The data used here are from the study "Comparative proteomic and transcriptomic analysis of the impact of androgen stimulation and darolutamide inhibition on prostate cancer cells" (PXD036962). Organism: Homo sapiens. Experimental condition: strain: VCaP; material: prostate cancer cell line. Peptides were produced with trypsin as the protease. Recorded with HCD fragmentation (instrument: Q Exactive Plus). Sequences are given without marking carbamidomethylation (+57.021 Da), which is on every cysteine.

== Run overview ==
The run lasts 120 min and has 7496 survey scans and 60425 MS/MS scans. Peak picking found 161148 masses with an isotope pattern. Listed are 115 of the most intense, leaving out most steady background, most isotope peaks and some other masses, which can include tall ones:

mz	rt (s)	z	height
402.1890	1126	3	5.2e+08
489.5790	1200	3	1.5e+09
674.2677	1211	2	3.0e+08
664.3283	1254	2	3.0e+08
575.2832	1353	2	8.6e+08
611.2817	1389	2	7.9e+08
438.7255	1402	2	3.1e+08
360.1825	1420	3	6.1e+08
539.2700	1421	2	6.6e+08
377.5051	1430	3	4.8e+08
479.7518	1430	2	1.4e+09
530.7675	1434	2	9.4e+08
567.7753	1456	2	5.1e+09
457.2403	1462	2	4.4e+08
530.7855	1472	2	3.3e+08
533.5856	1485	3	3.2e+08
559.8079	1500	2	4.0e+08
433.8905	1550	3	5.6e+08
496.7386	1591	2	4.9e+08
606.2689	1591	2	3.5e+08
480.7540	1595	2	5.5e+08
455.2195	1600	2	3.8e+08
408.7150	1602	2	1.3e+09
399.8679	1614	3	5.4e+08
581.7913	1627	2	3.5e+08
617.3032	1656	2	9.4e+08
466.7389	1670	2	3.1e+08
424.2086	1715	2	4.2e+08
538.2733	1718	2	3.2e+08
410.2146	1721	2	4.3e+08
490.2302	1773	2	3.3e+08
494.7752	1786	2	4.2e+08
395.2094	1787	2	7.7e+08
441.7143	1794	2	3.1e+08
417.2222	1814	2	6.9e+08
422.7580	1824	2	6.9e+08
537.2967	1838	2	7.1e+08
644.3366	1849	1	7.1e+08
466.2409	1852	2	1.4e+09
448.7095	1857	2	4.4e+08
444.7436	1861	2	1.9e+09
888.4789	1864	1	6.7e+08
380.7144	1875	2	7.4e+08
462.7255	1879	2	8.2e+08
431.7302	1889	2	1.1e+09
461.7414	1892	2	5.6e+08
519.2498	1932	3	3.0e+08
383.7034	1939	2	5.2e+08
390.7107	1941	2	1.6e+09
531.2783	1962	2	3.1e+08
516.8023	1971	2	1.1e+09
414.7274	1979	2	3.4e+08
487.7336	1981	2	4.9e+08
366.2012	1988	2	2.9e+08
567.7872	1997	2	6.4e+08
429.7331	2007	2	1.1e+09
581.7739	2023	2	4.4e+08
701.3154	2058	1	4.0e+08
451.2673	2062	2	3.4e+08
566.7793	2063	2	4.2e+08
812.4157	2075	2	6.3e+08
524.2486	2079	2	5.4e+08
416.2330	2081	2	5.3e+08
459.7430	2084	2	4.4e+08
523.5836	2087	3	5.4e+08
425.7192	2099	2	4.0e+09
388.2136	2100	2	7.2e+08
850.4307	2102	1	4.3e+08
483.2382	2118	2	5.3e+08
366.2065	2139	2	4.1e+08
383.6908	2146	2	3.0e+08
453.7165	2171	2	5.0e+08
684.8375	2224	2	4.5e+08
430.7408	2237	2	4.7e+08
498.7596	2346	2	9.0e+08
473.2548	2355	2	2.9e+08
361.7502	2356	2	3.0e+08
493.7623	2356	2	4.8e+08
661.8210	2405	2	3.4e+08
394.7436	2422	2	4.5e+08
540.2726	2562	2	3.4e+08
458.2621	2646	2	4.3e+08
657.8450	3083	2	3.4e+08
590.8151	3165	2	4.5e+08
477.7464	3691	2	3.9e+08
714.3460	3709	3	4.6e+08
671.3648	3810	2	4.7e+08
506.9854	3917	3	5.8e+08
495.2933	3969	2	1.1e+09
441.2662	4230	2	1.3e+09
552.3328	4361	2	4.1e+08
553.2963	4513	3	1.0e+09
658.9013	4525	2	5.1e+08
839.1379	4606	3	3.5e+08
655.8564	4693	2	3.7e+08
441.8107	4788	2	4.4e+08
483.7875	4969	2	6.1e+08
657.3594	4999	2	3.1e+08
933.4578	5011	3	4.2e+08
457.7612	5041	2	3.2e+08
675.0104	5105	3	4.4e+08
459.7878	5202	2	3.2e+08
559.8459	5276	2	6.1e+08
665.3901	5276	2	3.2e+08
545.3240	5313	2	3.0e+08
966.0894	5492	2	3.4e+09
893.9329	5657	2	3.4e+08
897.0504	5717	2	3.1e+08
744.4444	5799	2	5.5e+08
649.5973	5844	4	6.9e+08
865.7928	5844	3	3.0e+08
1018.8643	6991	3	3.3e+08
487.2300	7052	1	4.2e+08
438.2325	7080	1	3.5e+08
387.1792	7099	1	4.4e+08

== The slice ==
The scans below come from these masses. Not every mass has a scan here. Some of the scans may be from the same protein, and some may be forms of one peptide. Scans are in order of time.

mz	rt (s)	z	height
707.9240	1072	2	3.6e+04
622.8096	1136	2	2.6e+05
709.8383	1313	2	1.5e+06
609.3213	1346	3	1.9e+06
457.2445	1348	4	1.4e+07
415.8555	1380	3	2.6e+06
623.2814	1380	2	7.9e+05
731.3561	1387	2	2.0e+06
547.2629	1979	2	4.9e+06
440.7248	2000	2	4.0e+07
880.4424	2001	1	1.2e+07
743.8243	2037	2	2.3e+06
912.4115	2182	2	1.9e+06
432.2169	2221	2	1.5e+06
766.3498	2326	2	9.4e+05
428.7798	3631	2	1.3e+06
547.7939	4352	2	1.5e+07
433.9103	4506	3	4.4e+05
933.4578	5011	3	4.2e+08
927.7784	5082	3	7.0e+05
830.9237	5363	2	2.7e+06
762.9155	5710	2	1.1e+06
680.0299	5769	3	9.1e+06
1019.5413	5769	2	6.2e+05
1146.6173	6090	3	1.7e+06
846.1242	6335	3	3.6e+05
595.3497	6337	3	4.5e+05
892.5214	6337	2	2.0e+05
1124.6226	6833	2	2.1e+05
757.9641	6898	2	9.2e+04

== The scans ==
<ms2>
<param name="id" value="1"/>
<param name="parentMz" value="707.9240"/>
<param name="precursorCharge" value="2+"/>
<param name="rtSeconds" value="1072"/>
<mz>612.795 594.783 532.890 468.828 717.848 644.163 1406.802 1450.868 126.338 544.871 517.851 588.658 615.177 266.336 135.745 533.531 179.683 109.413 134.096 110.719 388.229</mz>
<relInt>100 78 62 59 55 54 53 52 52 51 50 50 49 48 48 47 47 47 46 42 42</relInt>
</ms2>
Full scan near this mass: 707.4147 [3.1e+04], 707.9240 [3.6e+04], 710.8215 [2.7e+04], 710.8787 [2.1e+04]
First choice: HVTYVVAKKGVGR selected as M+1
Match confidence: 60%
Runners-up: none in contention
Peaks accounted for: 388.229: y4

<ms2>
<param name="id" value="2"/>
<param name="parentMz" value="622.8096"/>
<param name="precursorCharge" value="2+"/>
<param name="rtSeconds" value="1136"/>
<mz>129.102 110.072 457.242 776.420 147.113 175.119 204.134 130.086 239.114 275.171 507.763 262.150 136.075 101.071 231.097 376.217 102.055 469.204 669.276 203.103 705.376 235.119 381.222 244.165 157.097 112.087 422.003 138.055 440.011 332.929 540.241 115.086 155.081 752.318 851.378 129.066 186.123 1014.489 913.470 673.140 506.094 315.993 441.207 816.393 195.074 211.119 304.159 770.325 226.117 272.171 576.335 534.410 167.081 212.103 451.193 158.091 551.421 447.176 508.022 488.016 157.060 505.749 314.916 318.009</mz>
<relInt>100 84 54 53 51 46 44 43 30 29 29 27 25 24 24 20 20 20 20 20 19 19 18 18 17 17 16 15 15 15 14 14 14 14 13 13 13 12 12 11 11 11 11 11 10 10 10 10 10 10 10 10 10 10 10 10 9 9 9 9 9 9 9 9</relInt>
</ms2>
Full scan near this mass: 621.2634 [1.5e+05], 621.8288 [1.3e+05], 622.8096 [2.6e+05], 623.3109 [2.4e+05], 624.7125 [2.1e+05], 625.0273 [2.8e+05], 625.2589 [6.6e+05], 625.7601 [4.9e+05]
First choice: TETHAETVTAGK
Match confidence: 99%
Runners-up: none in contention
Peaks accounted for: 147.113: y1; 204.134: y2; 275.171: y3; 376.217: y4; 576.335: y6; 705.376: y7; 776.420: y8; 913.470: y9; 457.242: y9(2+); 507.763: y10(2+); 231.097: b2; 469.204: b4; 540.241: b5; 669.276: b6; 770.325: b7; 129.102: y1-H2O; 130.086: y1-NH3; 186.123: y2-H2O; 451.193: b4-H2O; 752.318: b7-H2O; 203.103: a2; 441.207: a4; 101.071: AG-CO internal; 129.066: AG internal; 211.119: TH-CO internal; 239.114: TH internal; 102.055: imm E; 110.072: imm H

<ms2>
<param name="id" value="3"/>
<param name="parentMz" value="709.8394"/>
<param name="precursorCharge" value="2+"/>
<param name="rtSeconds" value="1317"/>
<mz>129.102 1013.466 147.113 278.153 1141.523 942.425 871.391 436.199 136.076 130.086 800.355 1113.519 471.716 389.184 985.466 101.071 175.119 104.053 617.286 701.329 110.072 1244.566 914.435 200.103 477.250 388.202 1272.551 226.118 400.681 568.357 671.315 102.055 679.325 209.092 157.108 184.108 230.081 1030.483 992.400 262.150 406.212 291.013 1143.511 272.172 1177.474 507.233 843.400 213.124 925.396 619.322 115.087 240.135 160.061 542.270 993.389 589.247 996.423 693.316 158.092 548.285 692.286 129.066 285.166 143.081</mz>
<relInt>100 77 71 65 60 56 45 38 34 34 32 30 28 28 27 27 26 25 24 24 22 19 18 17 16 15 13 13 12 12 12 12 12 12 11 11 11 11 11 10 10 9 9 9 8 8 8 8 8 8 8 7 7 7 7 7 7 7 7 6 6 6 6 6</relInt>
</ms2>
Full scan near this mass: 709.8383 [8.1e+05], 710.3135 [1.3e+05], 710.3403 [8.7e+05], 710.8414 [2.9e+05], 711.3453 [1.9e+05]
First choice: RQQEEEAAAQMK
Match confidence: 99%
Runners-up: none in contention
Peaks accounted for: 147.113: y1; 278.153: y2; 406.212: y3; 477.250: y4; 548.285: y5; 619.322: y6; 285.166: b2; 542.270: b4; 671.315: b5; 800.355: b6; 400.681: b6(2+); 871.391: b7; 436.199: b7(2+); 942.425: b8; 471.716: b8(2+); 1013.466: b9; 507.233: b9(2+); 1141.523: b10; 1272.551: b11; 129.102: y1-H2O; 130.086: y1-NH3; 388.202: y3-H2O; 389.184: y3-NH3; 1244.566: y11-H2O; 925.396: b8-NH3; 843.400: a7; 914.435: a8; 985.466: a9; 701.329: parent-NH3(2+); 115.087: AA-CO internal; 143.081: AA internal; 200.103: AQ internal; 101.071: imm Q; 102.055: imm E; 104.053: imm M

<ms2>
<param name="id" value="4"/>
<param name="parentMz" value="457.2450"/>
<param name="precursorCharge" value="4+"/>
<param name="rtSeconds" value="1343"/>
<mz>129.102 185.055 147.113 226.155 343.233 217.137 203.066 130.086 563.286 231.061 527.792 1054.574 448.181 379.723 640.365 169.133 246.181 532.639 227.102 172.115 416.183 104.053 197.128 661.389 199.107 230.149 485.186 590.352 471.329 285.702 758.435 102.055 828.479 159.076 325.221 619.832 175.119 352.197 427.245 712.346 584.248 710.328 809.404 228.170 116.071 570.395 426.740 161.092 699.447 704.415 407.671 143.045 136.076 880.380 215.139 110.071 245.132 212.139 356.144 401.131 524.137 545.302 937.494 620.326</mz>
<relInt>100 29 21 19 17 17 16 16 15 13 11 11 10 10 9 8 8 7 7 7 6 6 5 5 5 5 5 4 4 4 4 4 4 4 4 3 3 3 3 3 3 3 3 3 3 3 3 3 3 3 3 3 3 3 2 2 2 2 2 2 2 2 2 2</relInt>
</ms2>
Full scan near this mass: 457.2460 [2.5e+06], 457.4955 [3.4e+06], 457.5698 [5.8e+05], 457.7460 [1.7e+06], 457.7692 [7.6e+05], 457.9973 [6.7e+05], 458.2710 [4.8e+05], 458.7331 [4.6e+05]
First choice: DDSTKPKPEEEVKPVK
Match confidence: 99%
Runners-up: none in contention
Peaks accounted for: 147.113: y1; 246.181: y2; 343.233: y3; 471.329: y4; 570.395: y5; 285.702: y5(2+); 828.479: y7; 1054.574: y9; 527.792: y9(2+); 352.197: y9(3+); 640.365: y11(2+); 427.245: y11(3+); 704.415: y12(2+); 532.639: y14(3+); 231.061: b2; 129.102: y1-H2O; 130.086: y1-NH3; 228.170: y2-H2O; 325.221: y3-H2O; 401.131: b4-H2O; 203.066: a2; 356.144: PEE internal; 485.186: PEEE internal; 712.346: PEEEVK internal; 102.055: imm E

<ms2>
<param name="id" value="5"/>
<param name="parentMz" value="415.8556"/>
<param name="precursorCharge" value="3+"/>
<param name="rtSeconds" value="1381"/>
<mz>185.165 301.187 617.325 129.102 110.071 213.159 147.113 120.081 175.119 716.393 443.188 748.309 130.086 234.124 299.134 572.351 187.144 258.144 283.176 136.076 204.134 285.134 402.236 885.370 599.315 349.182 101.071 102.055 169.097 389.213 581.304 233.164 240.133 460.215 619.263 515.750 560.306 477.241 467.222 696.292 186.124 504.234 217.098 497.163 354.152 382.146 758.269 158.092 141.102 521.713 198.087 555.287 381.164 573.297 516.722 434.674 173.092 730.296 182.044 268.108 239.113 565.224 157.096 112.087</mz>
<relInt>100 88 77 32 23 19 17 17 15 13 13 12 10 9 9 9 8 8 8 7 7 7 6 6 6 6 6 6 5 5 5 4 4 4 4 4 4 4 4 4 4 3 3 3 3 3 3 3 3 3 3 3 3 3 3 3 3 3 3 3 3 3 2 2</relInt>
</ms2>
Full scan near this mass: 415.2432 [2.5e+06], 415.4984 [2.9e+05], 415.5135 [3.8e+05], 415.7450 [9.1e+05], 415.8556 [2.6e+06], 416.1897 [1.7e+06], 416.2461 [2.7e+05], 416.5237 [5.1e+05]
First choice: VNFHEDDNQK
Match confidence: 99%
Runners-up: none in contention
Peaks accounted for: 147.113: y1; 389.213: y3; 619.263: y5; 748.309: y6; 885.370: y7; 443.188: y7(2+); 516.722: y8(2+); 129.102: y1-H2O; 130.086: y1-NH3; 258.144: y2-NH3; 730.296: y6-H2O; 434.674: y7-NH3(2+); 565.224: y9-NH3(2+); 186.124: a2; 101.071: imm Q; 102.055: imm E; 110.071: imm H; 120.081: imm F

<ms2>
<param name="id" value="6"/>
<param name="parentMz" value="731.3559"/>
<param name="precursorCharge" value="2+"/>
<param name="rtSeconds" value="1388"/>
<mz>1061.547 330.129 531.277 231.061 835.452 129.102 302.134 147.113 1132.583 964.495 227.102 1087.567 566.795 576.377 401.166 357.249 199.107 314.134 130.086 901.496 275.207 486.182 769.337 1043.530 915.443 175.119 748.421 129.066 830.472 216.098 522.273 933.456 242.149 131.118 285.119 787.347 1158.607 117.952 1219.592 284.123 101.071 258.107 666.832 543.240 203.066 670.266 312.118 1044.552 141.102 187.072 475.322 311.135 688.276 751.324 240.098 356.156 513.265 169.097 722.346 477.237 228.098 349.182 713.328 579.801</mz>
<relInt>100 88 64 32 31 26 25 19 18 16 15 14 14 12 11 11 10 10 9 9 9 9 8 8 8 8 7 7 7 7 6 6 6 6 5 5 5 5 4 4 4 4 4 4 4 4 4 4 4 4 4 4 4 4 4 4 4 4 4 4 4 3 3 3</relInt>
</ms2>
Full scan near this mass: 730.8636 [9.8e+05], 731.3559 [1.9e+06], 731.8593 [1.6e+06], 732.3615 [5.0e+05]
First choice: DDVAPESGDTTVKK
Match confidence: 99%
Runners-up: none in contention
Peaks accounted for: 147.113: y1; 275.207: y2; 475.322: y4; 576.377: y5; 748.421: y7; 835.452: y8; 964.495: y9; 1061.547: y10; 531.277: y10(2+); 1132.583: y11; 566.795: y11(2+); 231.061: b2; 330.129: b3; 401.166: b4; 129.102: y1-H2O; 130.086: y1-NH3; 357.249: y3-NH3; 1043.530: y10-H2O; 522.273: y10-H2O(2+); 312.118: b3-H2O; 203.066: a2; 302.134: a3; 722.346: parent-H2O(2+); 141.102: AP-CO internal; 169.097: AP internal; 199.107: PE-CO internal; 227.102: PE internal; 314.134: PES internal; 486.182: PESGD internal

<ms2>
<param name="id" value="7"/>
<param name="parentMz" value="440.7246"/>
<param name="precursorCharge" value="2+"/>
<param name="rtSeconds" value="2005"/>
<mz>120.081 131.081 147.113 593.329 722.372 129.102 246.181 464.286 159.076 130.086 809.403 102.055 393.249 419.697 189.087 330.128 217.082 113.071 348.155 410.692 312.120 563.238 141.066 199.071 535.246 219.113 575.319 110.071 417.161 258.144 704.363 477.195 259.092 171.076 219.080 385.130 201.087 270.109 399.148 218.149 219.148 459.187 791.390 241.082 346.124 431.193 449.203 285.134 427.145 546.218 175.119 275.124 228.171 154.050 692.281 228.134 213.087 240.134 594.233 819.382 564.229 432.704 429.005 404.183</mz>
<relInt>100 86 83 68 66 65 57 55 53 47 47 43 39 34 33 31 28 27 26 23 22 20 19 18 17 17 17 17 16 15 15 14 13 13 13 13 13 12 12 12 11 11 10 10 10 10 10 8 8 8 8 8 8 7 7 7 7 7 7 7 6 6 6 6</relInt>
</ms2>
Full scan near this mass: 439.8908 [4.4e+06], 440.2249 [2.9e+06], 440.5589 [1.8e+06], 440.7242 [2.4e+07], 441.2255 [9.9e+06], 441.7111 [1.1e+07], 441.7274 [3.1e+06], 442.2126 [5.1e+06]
First choice: ASEEAFVK
Match confidence: 99%
Runners-up: none in contention
Peaks accounted for: 147.113: y1; 246.181: y2; 393.249: y3; 464.286: y4; 593.329: y5; 722.372: y6; 809.403: y7; 159.076: b2; 417.161: b4; 129.102: y1-H2O; 130.086: y1-NH3; 228.171: y2-H2O; 575.319: y5-H2O; 704.363: y6-H2O; 791.390: y7-H2O; 141.066: b2-H2O; 270.109: b3-H2O; 399.148: b4-H2O; 131.081: a2; 189.087: SE-CO internal; 199.071: SE-H2O internal; 201.087: EA internal; 217.082: SE internal; 219.113: AF internal; 241.082: EE-H2O internal; 259.092: EE internal; 312.120: EEA-H2O internal; 330.128: EEA internal; 346.124: SEE internal; 348.155: EAF internal; 477.195: EEAF internal; 102.055: imm E; 120.081: imm F

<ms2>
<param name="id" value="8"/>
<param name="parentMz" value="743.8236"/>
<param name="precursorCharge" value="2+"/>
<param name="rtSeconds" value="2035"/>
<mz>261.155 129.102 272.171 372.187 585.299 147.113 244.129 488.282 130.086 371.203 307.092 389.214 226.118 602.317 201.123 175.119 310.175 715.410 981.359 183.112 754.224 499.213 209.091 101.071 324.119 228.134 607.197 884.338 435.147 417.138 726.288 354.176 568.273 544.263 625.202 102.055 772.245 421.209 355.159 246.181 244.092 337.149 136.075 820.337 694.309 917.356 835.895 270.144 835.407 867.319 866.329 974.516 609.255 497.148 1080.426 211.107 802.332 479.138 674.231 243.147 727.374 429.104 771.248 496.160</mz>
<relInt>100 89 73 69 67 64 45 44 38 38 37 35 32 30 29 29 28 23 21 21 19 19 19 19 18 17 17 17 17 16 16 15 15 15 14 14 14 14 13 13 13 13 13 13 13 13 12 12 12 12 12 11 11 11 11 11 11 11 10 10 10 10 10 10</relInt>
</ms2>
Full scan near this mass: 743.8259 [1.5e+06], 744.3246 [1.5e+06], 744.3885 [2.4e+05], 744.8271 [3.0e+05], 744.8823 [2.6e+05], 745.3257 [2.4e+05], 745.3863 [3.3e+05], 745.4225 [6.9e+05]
First choice: EVDEQM(+15.99)LNVQNK with an aluminium ion in place of three protons (+23.958 Da); the site is not settled
Match confidence: 90%
Runners-up: none in contention
Peaks accounted for: 147.113: y1; 261.155: y2; 389.214: y3; 488.282: y4; 602.317: y5; 715.410: y6; 497.148: b4; 625.202: b5; 772.245: b6; 129.102: y1-H2O; 130.086: y1-NH3; 243.147: y2-H2O; 244.129: y2-NH3; 371.203: y3-H2O; 372.187: y3-NH3; 585.299: y5-NH3; 211.107: b2-H2O; 479.138: b4-H2O; 607.197: b5-H2O; 754.224: b6-H2O; 867.319: b7-H2O; 981.359: b8-H2O; 1080.426: b9-H2O; 102.055: a1; 201.123: a2; 228.134: LN internal; 496.160: VD(+23.96)EQ internal; 101.071: imm Q

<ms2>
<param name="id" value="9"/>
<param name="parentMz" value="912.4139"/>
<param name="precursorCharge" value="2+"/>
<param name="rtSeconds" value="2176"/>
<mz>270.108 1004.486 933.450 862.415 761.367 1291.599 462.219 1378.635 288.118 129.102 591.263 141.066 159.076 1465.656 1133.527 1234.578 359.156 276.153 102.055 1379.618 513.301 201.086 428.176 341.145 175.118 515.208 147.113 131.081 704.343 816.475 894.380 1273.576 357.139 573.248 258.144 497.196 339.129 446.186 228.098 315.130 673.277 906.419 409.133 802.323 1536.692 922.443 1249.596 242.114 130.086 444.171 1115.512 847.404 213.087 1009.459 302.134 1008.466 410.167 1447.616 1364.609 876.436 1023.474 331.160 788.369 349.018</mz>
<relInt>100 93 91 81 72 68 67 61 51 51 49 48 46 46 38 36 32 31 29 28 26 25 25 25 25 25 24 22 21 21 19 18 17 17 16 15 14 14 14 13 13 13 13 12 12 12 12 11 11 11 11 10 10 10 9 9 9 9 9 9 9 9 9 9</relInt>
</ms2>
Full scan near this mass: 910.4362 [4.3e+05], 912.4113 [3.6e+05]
First choice: GTEASSGTEAATGLEGEEK
Match confidence: 99%
Runners-up: none in contention
Peaks accounted for: 147.113: y1; 276.153: y2; 462.219: y4; 591.263: y5; 704.343: y6; 761.367: y7; 862.415: y8; 933.450: y9; 1004.486: y10; 1133.527: y11; 1234.578: y12; 1291.599: y13; 1378.635: y14; 1465.656: y15; 1536.692: y16; 159.076: b2; 288.118: b3; 359.156: b4; 446.186: b5; 129.102: y1-H2O; 130.086: y1-NH3; 258.144: y2-H2O; 573.248: y5-H2O; 1115.512: y11-H2O; 1273.576: y13-H2O; 141.066: b2-H2O; 270.108: b3-H2O; 341.145: b4-H2O; 428.176: b5-H2O; 515.208: b6-H2O; 673.277: b8-H2O; 802.323: b9-H2O; 131.081: a2; 331.160: a4; 201.086: EA internal; 302.134: TEA internal; 102.055: imm E

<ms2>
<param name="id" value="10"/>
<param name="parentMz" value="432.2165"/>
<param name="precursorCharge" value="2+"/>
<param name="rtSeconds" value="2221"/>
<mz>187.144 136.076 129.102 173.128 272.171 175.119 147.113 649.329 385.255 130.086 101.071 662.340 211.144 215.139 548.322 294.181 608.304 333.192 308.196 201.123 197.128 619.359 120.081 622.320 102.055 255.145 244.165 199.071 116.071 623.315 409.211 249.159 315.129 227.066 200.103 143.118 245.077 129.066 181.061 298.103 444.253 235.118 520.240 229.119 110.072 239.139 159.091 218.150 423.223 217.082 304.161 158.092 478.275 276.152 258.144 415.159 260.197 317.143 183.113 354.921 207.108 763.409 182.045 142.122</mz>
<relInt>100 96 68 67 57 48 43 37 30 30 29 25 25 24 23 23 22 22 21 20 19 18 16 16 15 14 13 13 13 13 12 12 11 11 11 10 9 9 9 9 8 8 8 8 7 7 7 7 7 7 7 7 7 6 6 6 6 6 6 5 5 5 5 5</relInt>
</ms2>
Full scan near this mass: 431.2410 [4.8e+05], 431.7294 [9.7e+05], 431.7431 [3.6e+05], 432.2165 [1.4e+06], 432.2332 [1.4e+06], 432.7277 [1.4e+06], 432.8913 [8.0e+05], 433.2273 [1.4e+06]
First choice: EDAYIPR
Match confidence: 99%
Runners-up: none in contention
Peaks accounted for: 175.119: y1; 272.171: y2; 385.255: y3; 548.322: y4; 619.359: y5; 245.077: b2; 158.092: y1-NH3; 255.145: y2-NH3; 227.066: b2-H2O; 298.103: b3-H2O; 102.055: a1; 217.082: a2; 136.076: imm Y

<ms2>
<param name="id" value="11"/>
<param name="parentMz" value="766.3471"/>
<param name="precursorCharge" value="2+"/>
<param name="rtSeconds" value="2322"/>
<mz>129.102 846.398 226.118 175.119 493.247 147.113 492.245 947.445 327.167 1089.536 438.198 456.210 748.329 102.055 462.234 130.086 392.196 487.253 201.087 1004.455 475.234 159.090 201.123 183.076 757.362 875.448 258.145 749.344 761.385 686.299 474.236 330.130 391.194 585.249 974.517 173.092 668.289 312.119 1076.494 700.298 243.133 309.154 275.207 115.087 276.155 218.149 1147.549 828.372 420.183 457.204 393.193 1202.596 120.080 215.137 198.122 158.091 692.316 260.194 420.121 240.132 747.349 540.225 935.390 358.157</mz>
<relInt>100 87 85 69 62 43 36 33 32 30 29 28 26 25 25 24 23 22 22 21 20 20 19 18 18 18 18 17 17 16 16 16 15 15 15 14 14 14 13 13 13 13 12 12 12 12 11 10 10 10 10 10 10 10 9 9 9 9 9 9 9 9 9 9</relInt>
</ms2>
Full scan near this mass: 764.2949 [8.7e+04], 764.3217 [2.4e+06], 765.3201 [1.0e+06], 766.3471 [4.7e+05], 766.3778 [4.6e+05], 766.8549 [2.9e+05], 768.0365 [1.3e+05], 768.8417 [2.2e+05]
First choice: ES(-18.01)KEETPGTEWEK
Match confidence: 55%
Runners-up: E(-18.01)SKEETPGTEWEK [30%]
Peaks accounted for (first sequence): 147.113: y1; 276.155: y2; 462.234: y3; 692.316: y5; 749.344: y6; 846.398: y7; 947.445: y8; 1076.494: y9; 327.167: b3; 456.210: b4; 585.249: b5; 686.299: b6; 129.102: y1-H2O; 130.086: y1-NH3; 258.145: y2-H2O; 309.154: b3-H2O; 438.198: b4-H2O; 668.289: b6-H2O; 102.055: a1; 159.090: imm W

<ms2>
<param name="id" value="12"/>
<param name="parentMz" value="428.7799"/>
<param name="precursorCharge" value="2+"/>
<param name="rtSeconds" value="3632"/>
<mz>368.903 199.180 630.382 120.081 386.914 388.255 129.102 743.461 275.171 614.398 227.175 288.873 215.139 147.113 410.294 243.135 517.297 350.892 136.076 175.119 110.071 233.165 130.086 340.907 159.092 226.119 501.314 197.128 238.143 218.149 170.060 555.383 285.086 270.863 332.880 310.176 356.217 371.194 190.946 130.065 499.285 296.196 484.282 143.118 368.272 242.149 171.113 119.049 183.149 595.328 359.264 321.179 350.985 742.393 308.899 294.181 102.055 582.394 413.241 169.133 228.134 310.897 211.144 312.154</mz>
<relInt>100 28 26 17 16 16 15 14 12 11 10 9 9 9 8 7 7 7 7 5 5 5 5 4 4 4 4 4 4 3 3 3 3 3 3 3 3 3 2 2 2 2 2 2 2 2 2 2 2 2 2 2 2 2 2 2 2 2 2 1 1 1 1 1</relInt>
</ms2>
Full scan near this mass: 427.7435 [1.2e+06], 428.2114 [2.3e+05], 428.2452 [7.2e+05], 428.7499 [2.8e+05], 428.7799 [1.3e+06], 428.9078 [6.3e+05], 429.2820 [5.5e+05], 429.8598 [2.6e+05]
First choice: ILLEIGAK
Match confidence: 99%
Runners-up: none in contention
Peaks accounted for: 147.113: y1; 218.149: y2; 275.171: y3; 388.255: y4; 517.297: y5; 630.382: y6; 743.461: y7; 227.175: b2; 129.102: y1-H2O; 130.086: y1-NH3; 499.285: y5-H2O; 199.180: a2; 242.149: IGA internal; 356.217: LLE internal; 371.194: EIGA internal; 413.241: LEIG internal; 102.055: imm E

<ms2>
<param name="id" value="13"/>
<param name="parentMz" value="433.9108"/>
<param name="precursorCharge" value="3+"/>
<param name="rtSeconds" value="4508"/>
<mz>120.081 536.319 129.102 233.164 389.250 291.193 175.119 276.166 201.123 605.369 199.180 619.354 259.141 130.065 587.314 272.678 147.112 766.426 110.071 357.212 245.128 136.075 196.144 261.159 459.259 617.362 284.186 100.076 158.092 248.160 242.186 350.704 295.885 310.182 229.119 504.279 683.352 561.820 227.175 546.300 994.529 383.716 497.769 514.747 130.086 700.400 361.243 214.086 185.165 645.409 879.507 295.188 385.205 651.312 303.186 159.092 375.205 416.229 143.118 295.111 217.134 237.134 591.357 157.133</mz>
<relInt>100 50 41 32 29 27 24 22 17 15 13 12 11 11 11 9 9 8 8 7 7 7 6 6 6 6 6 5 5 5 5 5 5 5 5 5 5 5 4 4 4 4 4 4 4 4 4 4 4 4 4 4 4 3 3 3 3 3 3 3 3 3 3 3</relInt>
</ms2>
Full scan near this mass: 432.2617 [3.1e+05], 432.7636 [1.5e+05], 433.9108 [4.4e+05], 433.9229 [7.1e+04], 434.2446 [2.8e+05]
First choice: LKDIFM(+15.99)FITR
Match confidence: 98%
Runners-up: none in contention
Peaks accounted for: 175.119: y1; 276.166: y2; 389.250: y3; 536.319: y4; 683.352: y5; 242.186: b2; 357.212: b3; 617.362: b5; 158.092: y1-NH3; 259.141: y2-NH3; 619.354: y5-CH4SO; 766.426: y6-CH4SO; 879.507: y7-CH4SO; 994.529: y8-CH4SO; 700.400: b6-CH4SO; 201.123: DI-CO internal; 229.119: DI internal; 233.164: IF-CO internal; 261.159: IF internal; 295.111: FM(+15.99) internal; 504.279: KDIF internal; 120.081: imm F

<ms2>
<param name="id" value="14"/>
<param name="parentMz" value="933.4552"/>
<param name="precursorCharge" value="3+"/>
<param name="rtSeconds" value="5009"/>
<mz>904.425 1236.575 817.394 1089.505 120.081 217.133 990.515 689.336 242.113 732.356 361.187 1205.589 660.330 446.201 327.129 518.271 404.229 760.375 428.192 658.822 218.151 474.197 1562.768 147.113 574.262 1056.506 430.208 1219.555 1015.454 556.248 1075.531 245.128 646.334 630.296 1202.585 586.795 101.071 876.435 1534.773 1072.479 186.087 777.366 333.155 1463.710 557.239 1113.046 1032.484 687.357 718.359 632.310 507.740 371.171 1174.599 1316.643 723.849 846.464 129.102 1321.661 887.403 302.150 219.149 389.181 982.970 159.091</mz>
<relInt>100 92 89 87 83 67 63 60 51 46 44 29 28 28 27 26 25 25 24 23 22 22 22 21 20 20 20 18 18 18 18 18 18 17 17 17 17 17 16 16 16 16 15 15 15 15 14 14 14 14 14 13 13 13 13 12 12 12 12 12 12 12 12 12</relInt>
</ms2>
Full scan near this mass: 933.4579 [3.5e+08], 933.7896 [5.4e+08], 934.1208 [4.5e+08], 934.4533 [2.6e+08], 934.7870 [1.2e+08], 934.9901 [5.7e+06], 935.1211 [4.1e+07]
First choice: SGPFGQIFRPDNFVFGQSGAGNNWAK
Match confidence: 99%
Runners-up: none in contention
Peaks accounted for: 147.113: y1; 218.151: y2; 404.229: y3; 518.271: y4; 632.310: y5; 689.336: y6; 760.375: y7; 817.394: y8; 904.425: y9; 1032.484: y10; 1089.505: y11; 1236.575: y12; 982.970: y18(2+); 1056.506: y19(2+); 1113.046: y20(2+); 1205.589: y22(2+); 242.113: b3; 389.181: b4; 446.201: b5; 574.262: b6; 990.515: b9; 1202.585: b11; 1316.643: b12; 658.822: b12(2+); 1463.710: b13; 732.356: b13(2+); 1562.768: b14; 129.102: y1-H2O; 887.403: y9-NH3; 1015.454: y10-NH3; 507.740: y10-H2O(2+); 1072.479: y11-NH3; 1219.555: y12-NH3; 371.171: b4-H2O; 428.192: b5-H2O; 556.248: b6-H2O; 557.239: b6-NH3; 723.849: b13-NH3(2+); 361.187: a4; 1174.599: a11; 1534.773: a14; 186.087: GQ internal; 217.133: PF-CO internal; 245.128: PF internal; 302.150: GPF internal; 327.129: PDN internal; 333.155: FGQ internal; 430.208: PFGQ internal; 474.197: PDNF internal; 101.071: imm Q; 120.081: imm F; 159.091: imm W

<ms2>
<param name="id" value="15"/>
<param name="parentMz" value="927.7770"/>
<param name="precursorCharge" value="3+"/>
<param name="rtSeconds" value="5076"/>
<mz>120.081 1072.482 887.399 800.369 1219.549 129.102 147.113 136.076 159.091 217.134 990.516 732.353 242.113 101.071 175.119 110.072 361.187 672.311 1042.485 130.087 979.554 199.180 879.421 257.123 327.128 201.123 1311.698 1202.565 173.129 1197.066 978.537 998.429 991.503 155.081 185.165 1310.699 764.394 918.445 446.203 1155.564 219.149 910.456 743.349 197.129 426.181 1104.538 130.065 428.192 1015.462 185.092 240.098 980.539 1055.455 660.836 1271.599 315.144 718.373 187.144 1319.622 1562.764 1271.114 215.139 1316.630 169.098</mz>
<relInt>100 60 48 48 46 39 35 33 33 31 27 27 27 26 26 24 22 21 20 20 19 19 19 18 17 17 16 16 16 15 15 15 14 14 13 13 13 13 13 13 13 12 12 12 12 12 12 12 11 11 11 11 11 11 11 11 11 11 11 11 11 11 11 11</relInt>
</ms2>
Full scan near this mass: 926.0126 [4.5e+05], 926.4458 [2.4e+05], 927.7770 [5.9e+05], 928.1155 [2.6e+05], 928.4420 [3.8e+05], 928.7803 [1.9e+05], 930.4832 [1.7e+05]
First choice: SGPFGQIFRPDNFVFGQSGAGN(-17.03)NWAK
Match confidence: 35%
Runners-up: SGPFGQIFRPDNFVFGQSGAGNN(-17.03)WAK [35%]
Peaks accounted for (first sequence): 147.113: y1; 672.311: y6; 743.349: y7; 800.369: y8; 887.399: y9; 1015.462: y10; 1072.482: y11; 1219.549: y12; 1104.538: y20(2+); 1197.066: y22(2+); 242.113: b3; 446.203: b5; 990.516: b9; 1316.630: b12; 732.353: b13(2+); 1562.764: b14; 129.102: y1-H2O; 130.087: y1-NH3; 201.123: y2-NH3; 998.429: y10-NH3; 1055.455: y11-NH3; 428.192: b5-H2O; 155.081: GP internal; 327.128: PDN internal; 361.187: NFV internal; 101.071: imm Q; 120.081: imm F; 159.091: imm W

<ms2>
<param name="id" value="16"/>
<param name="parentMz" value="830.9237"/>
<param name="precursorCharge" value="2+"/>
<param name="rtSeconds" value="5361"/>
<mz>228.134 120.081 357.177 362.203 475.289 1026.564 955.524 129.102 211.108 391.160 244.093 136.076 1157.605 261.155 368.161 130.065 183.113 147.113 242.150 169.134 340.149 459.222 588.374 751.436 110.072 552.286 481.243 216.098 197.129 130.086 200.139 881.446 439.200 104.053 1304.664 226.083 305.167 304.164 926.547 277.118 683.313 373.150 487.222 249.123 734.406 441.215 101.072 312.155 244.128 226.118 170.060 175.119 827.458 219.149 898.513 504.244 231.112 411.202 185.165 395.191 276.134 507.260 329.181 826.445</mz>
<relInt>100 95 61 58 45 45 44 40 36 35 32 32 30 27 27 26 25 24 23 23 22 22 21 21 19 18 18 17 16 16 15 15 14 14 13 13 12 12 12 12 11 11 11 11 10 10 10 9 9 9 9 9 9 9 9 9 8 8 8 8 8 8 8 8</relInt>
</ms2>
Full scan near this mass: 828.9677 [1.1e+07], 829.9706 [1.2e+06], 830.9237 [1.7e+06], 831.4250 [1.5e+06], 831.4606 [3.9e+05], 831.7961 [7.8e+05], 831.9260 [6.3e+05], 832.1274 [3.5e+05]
First choice: LNEFMAGFYIITNK
Match confidence: 99%
Runners-up: none in contention
Peaks accounted for: 147.113: y1; 261.155: y2; 362.203: y3; 475.289: y4; 588.374: y5; 751.436: y6; 898.513: y7; 955.524: y8; 1026.564: y9; 1157.605: y10; 1304.664: y11; 228.134: b2; 357.177: b3; 504.244: b4; 129.102: y1-H2O; 130.086: y1-NH3; 244.128: y2-NH3; 734.406: y6-NH3; 211.108: b2-NH3; 340.149: b3-NH3; 487.222: b4-NH3; 200.139: a2; 329.181: a3; 216.098: TN internal; 226.083: NE-H2O internal; 244.093: NE internal; 249.123: EF-CO internal; 276.134: AGF internal; 277.118: EF internal; 368.161: GFY internal; 373.150: NEF-H2O internal; 391.160: NEF internal; 439.200: AGFY internal; 481.243: GFYI internal; 104.053: imm M; 120.081: imm F; 136.076: imm Y

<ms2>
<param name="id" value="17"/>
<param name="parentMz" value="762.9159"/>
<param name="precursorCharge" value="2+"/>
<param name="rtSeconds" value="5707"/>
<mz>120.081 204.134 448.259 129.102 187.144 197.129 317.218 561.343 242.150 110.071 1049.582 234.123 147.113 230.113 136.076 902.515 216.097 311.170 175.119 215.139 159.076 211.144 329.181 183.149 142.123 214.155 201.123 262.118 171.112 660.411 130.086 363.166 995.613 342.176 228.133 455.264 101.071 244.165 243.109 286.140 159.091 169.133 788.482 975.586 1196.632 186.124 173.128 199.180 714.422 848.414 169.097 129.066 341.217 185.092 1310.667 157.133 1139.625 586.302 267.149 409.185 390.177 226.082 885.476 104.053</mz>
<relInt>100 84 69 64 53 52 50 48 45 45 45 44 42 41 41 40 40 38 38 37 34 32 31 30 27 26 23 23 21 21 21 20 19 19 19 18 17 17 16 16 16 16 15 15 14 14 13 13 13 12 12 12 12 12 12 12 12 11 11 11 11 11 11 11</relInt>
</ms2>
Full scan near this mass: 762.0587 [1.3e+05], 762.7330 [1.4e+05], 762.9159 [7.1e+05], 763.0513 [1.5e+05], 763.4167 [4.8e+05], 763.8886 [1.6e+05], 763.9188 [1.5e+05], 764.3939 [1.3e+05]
First choice: ITNFFNQVLMLGK
Match confidence: 99%
Runners-up: none in contention
Peaks accounted for: 147.113: y1; 204.134: y2; 317.218: y3; 448.259: y4; 561.343: y5; 660.411: y6; 902.515: y8; 1049.582: y9; 215.139: b2; 329.181: b3; 129.102: y1-H2O; 130.086: y1-NH3; 186.124: y2-H2O; 885.476: y8-NH3; 197.129: b2-H2O; 311.170: b3-H2O; 187.144: a2; 171.112: LG internal; 216.097: TN internal; 228.133: QV internal; 234.123: NF-CO internal; 243.109: NQ internal; 262.118: NF internal; 341.217: QVL internal; 342.176: NQV internal; 363.166: TNF internal; 390.177: FNQ internal; 409.185: NFF internal; 455.264: NQVL internal; 101.071: imm Q; 104.053: imm M; 120.081: imm F

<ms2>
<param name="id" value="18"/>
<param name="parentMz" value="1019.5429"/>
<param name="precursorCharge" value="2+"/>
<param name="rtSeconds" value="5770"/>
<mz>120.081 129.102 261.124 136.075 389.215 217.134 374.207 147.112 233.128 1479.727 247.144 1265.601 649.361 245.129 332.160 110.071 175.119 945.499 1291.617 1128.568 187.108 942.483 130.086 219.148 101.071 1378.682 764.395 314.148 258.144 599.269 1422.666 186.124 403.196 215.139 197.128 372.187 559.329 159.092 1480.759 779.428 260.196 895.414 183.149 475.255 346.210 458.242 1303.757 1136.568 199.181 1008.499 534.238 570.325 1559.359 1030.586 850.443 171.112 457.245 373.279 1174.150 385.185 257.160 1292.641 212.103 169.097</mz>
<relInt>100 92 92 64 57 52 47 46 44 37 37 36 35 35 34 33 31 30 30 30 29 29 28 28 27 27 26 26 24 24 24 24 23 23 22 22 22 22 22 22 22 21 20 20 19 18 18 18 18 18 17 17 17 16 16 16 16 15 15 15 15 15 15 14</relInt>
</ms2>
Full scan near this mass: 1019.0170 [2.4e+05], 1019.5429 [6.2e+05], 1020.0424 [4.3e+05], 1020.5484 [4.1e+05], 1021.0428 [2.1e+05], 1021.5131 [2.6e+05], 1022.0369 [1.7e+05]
First choice: GKPYLTLEQLMDFINQK
Match confidence: 99%
Runners-up: none in contention
Peaks accounted for: 147.112: y1; 389.215: y3; 649.361: y5; 764.395: y6; 895.414: y7; 1008.499: y8; 1136.568: y9; 1265.601: y10; 1378.682: y11; 1479.727: y12; 186.124: b2; 559.329: b5; 129.102: y1-H2O; 130.086: y1-NH3; 257.160: y2-H2O; 258.144: y2-NH3; 372.187: y3-NH3; 169.097: b2-NH3; 374.207: PYL internal; 475.255: PYLT internal; 101.071: imm Q; 120.081: imm F; 136.075: imm Y
Another precursor seems to contribute: DVPFSAMYWYNYEILK/2 at m/z 1019.98, with 260.196: y2; 373.279: y3; 779.428: y6; 942.483: y7; 1128.568: y8; 1422.666: y10

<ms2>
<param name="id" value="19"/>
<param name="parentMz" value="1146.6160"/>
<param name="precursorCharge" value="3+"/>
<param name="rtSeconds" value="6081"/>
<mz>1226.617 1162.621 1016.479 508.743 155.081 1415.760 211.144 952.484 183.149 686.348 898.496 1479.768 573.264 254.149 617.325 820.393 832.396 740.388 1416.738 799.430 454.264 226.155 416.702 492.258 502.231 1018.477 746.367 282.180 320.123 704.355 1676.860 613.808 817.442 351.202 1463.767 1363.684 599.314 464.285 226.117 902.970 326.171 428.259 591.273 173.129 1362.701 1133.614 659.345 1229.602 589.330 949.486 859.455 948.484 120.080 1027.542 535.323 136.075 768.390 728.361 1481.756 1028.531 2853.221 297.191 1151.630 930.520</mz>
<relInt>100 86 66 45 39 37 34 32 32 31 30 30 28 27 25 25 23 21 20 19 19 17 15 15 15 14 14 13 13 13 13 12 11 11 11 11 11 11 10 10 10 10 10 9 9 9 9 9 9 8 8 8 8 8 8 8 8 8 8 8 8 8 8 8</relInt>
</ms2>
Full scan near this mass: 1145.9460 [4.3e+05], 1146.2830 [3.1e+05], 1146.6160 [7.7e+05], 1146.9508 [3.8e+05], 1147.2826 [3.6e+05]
First choice: SIFGDALLIEPLDKYPLAPGVPLPSPQDLM(+15.99)GR selected as M+2
Match confidence: 90%
Runners-up: none in contention
Peaks accounted for: 492.258: y4; 832.396: y7; 416.702: y7(2+); 1016.479: y9; 508.743: y9(2+); 1226.617: y11; 613.808: y11(2+); 1479.768: y14; 740.388: y14(2+); 591.273: b6; 704.355: b7; 817.442: b8; 930.520: b9; 428.259: y4-CH4SO; 952.484: y9-CH4SO; 1162.621: y11-CH4SO; 1415.760: y14-CH4SO; 502.231: b5-H2O; 573.264: b6-H2O; 686.348: b7-H2O; 799.430: b8-H2O; 1463.767: b28-H2O(2+); 173.129: a2; 155.081: PG internal; 183.149: PL-CO internal; 211.144: PL internal; 226.117: PQ internal; 254.149: PGV internal; 282.180: PLA internal; 320.123: FGD internal; 326.171: PLD internal; 351.202: PGVP internal; 454.264: PLDK internal; 464.285: PGVPL internal; 535.323: PLAPGV internal; 617.325: PLDKY internal; 120.080: imm F; 136.075: imm Y

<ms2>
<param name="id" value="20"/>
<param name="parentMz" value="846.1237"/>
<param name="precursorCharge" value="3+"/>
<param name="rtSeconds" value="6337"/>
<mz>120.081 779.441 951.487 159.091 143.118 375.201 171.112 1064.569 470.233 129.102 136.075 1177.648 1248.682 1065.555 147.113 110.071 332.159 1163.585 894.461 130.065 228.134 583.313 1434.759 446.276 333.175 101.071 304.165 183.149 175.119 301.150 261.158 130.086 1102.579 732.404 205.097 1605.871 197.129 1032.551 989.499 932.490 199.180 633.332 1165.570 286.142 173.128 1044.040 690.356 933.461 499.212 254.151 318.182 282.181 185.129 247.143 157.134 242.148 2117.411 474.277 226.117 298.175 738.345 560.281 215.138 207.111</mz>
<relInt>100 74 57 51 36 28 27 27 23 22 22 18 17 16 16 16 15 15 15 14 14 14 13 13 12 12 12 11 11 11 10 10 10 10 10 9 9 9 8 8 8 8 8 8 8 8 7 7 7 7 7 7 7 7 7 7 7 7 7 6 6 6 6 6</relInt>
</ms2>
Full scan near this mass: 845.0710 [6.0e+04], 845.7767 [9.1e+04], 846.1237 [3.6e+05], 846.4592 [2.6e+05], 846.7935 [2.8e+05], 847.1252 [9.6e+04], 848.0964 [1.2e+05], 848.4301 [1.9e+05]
First choice: AVFGVQSTAAGLWALLGDPVLHADK
Match confidence: 99%
Runners-up: none in contention
Peaks accounted for: 147.113: y1; 333.175: y3; 470.233: y4; 583.313: y5; 779.441: y7; 894.461: y8; 951.487: y9; 1064.569: y10; 1177.648: y11; 1248.682: y12; 1434.759: y13; 171.112: b2; 318.182: b3; 375.201: b4; 474.277: b5; 932.490: b10; 989.499: b11; 1102.579: b12; 129.102: y1-H2O; 130.086: y1-NH3; 933.461: y9-H2O; 143.118: a2; 446.276: a5; 157.134: AL-CO internal; 185.129: AL internal; 197.129: PV internal; 205.097: FG internal; 228.134: VQ internal; 242.148: AGL internal; 247.143: VF internal; 301.150: TAAG internal; 304.165: VFG internal; 633.332: PVLHAD internal; 101.071: imm Q; 110.071: imm H; 120.081: imm F; 159.091: imm W

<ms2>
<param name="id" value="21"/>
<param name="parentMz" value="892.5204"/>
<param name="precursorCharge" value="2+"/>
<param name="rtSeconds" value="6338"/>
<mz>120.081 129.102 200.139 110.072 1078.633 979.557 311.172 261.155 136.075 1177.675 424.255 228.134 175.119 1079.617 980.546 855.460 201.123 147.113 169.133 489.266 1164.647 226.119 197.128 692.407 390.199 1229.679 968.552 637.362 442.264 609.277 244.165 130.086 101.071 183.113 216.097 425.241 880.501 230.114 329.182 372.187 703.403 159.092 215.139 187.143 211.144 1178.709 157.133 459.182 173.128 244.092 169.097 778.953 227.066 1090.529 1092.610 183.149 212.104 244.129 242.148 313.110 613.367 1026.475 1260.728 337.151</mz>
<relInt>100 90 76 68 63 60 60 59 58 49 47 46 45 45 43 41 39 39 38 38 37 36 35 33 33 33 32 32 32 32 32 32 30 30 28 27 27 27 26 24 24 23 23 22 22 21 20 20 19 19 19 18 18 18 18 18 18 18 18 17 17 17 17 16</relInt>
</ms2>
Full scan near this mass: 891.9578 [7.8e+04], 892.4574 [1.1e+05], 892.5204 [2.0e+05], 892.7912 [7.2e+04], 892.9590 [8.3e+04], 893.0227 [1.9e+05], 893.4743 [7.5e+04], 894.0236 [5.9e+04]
First choice: NITLLHYLITIVENK
Match confidence: 99%
Runners-up: none in contention
Peaks accounted for: 147.113: y1; 261.155: y2; 390.199: y3; 489.266: y4; 703.403: y6; 1092.610: y9; 1229.679: y10; 778.953: y13(2+); 228.134: b2; 329.182: b3; 442.264: b4; 692.407: b6; 855.460: b7; 968.552: b8; 129.102: y1-H2O; 130.086: y1-NH3; 244.129: y2-NH3; 372.187: y3-H2O; 311.172: b3-H2O; 424.255: b4-H2O; 425.241: b4-NH3; 200.139: a2; 187.143: IT-CO internal; 197.128: IT-H2O internal; 215.139: IT internal; 216.097: EN-CO internal; 244.092: EN internal; 110.072: imm H; 136.075: imm Y

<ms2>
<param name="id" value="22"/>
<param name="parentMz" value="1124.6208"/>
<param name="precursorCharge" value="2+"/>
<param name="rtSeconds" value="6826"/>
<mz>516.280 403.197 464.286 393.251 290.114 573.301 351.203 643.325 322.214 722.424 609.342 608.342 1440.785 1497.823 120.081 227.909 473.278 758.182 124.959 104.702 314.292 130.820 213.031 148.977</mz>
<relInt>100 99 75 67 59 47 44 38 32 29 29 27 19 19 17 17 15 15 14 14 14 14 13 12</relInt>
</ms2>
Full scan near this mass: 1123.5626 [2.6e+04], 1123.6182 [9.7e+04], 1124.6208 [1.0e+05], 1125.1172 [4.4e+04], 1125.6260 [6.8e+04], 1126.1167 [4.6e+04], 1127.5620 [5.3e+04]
First choice: not identified

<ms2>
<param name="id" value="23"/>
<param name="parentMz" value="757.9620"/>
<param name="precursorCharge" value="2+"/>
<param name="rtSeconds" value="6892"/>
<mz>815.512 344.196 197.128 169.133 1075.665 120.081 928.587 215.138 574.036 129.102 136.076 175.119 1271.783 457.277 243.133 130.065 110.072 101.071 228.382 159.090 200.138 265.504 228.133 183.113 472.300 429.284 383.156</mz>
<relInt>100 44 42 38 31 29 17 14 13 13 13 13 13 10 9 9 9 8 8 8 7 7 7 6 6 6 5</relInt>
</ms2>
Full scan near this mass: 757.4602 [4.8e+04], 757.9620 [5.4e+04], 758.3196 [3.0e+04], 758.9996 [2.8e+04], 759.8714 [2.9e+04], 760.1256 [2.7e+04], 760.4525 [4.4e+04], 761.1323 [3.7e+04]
First choice: IEPVFIPLVLAFR selected as M+1
Match confidence: 90%
Runners-up: none in contention
Peaks accounted for: 175.119: y1; 815.512: y7; 928.587: y8; 1075.665: y9; 1271.783: y11; 243.133: b2; 215.138: a2; 169.133: PV-CO internal; 197.128: PV internal; 344.196: PVF internal; 457.277: PVFI internal; 120.081: imm F

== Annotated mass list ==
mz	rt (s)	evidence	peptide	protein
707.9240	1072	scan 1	HVTYVVAKKGVGR selected as M+1 (uncertain)	FTSJ3, if the peptide is right
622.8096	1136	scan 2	TETHAETVTAGK	TCF20
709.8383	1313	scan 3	RQQEEEAAAQMK	UPF2
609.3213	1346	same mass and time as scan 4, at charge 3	DDSTKPKPEEEVKPVK	BROX
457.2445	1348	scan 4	DDSTKPKPEEEVKPVK	BROX
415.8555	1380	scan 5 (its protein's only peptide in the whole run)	VNFHEDDNQK	IBTK (rests on one peptide)
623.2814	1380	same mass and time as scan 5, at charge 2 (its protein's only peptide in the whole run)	VNFHEDDNQK	IBTK (rests on one peptide)
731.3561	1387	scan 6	DDVAPESGDTTVKK	RSL1D1
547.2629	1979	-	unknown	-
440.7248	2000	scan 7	ASEEAFVK	CLTB
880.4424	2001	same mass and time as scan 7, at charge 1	ASEEAFVK	CLTB
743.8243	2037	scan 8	EVDEQM(+15.99)LNVQNK plus an aluminium ion in place of three protons (+23.958 Da), site not determined	TUBB (or a close relative)
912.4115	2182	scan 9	GTEASSGTEAATGLEGEEK	FTSJ3
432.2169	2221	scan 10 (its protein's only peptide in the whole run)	EDAYIPR	ABHD18 (rests on one peptide)
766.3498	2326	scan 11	ES(-18.01)KEETPGTEWEK (site uncertain)	CLTB
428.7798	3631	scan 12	ILLEIGAK	PLCB3
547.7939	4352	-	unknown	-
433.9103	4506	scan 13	LKDIFM(+15.99)FITR	PDS5B
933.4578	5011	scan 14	SGPFGQIFRPDNFVFGQSGAGNNWAK	TUBB (or a close relative)
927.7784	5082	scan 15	SGPFGQIFRPDNFVFGQSGAGN(-17.03)NWAK (only a guess)	TUBB (or a close relative), if the peptide is right
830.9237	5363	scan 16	LNEFMAGFYIITNK	SMC4
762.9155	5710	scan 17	ITNFFNQVLMLGK	PDS5B
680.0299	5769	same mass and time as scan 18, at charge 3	GKPYLTLEQLMDFINQK	PLCB3
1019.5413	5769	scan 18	GKPYLTLEQLMDFINQK	PLCB3
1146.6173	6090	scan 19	SIFGDALLIEPLDKYPLAPGVPLPSPQDLM(+15.99)GR selected as M+2	PLCB3
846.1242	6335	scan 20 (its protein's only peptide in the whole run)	AVFGVQSTAAGLWALLGDPVLHADK	CLN8 (rests on one peptide)
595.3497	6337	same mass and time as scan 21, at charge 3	NITLLHYLITIVENK	DAAM1
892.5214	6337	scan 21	NITLLHYLITIVENK	DAAM1
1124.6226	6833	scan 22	unknown	-
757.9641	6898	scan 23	IEPVFIPLVLAFR selected as M+1	TUT4

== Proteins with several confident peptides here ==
- Scans 7 and 11: 2 peptides of Clathrin light chain B (CLTB, P09497). These scans cover residues 174-194 of its 229 residues.
- Scans 8 and 14: 2 peptides of Tubulin beta chain (TUBB, P07437). These scans cover residues 78-103 and 325-336 of its 444 residues. Each could also come from a close relative. Scan 15 may belong here too.
- Scans 12, 18 and 19: 3 peptides of 1-phosphatidylinositol 4,5-bisphosphate phosphodiesterase beta-3 (PLCB3, Q01970). These scans cover residues 229-253 and 431-462 of its 1234 residues.
- Scans 13 and 17: 2 peptides of Sister chromatid cohesion protein PDS5 homolog B (PDS5B, Q9NTI5). These scans cover residues 103-112 and 233-245 of its 1447 residues.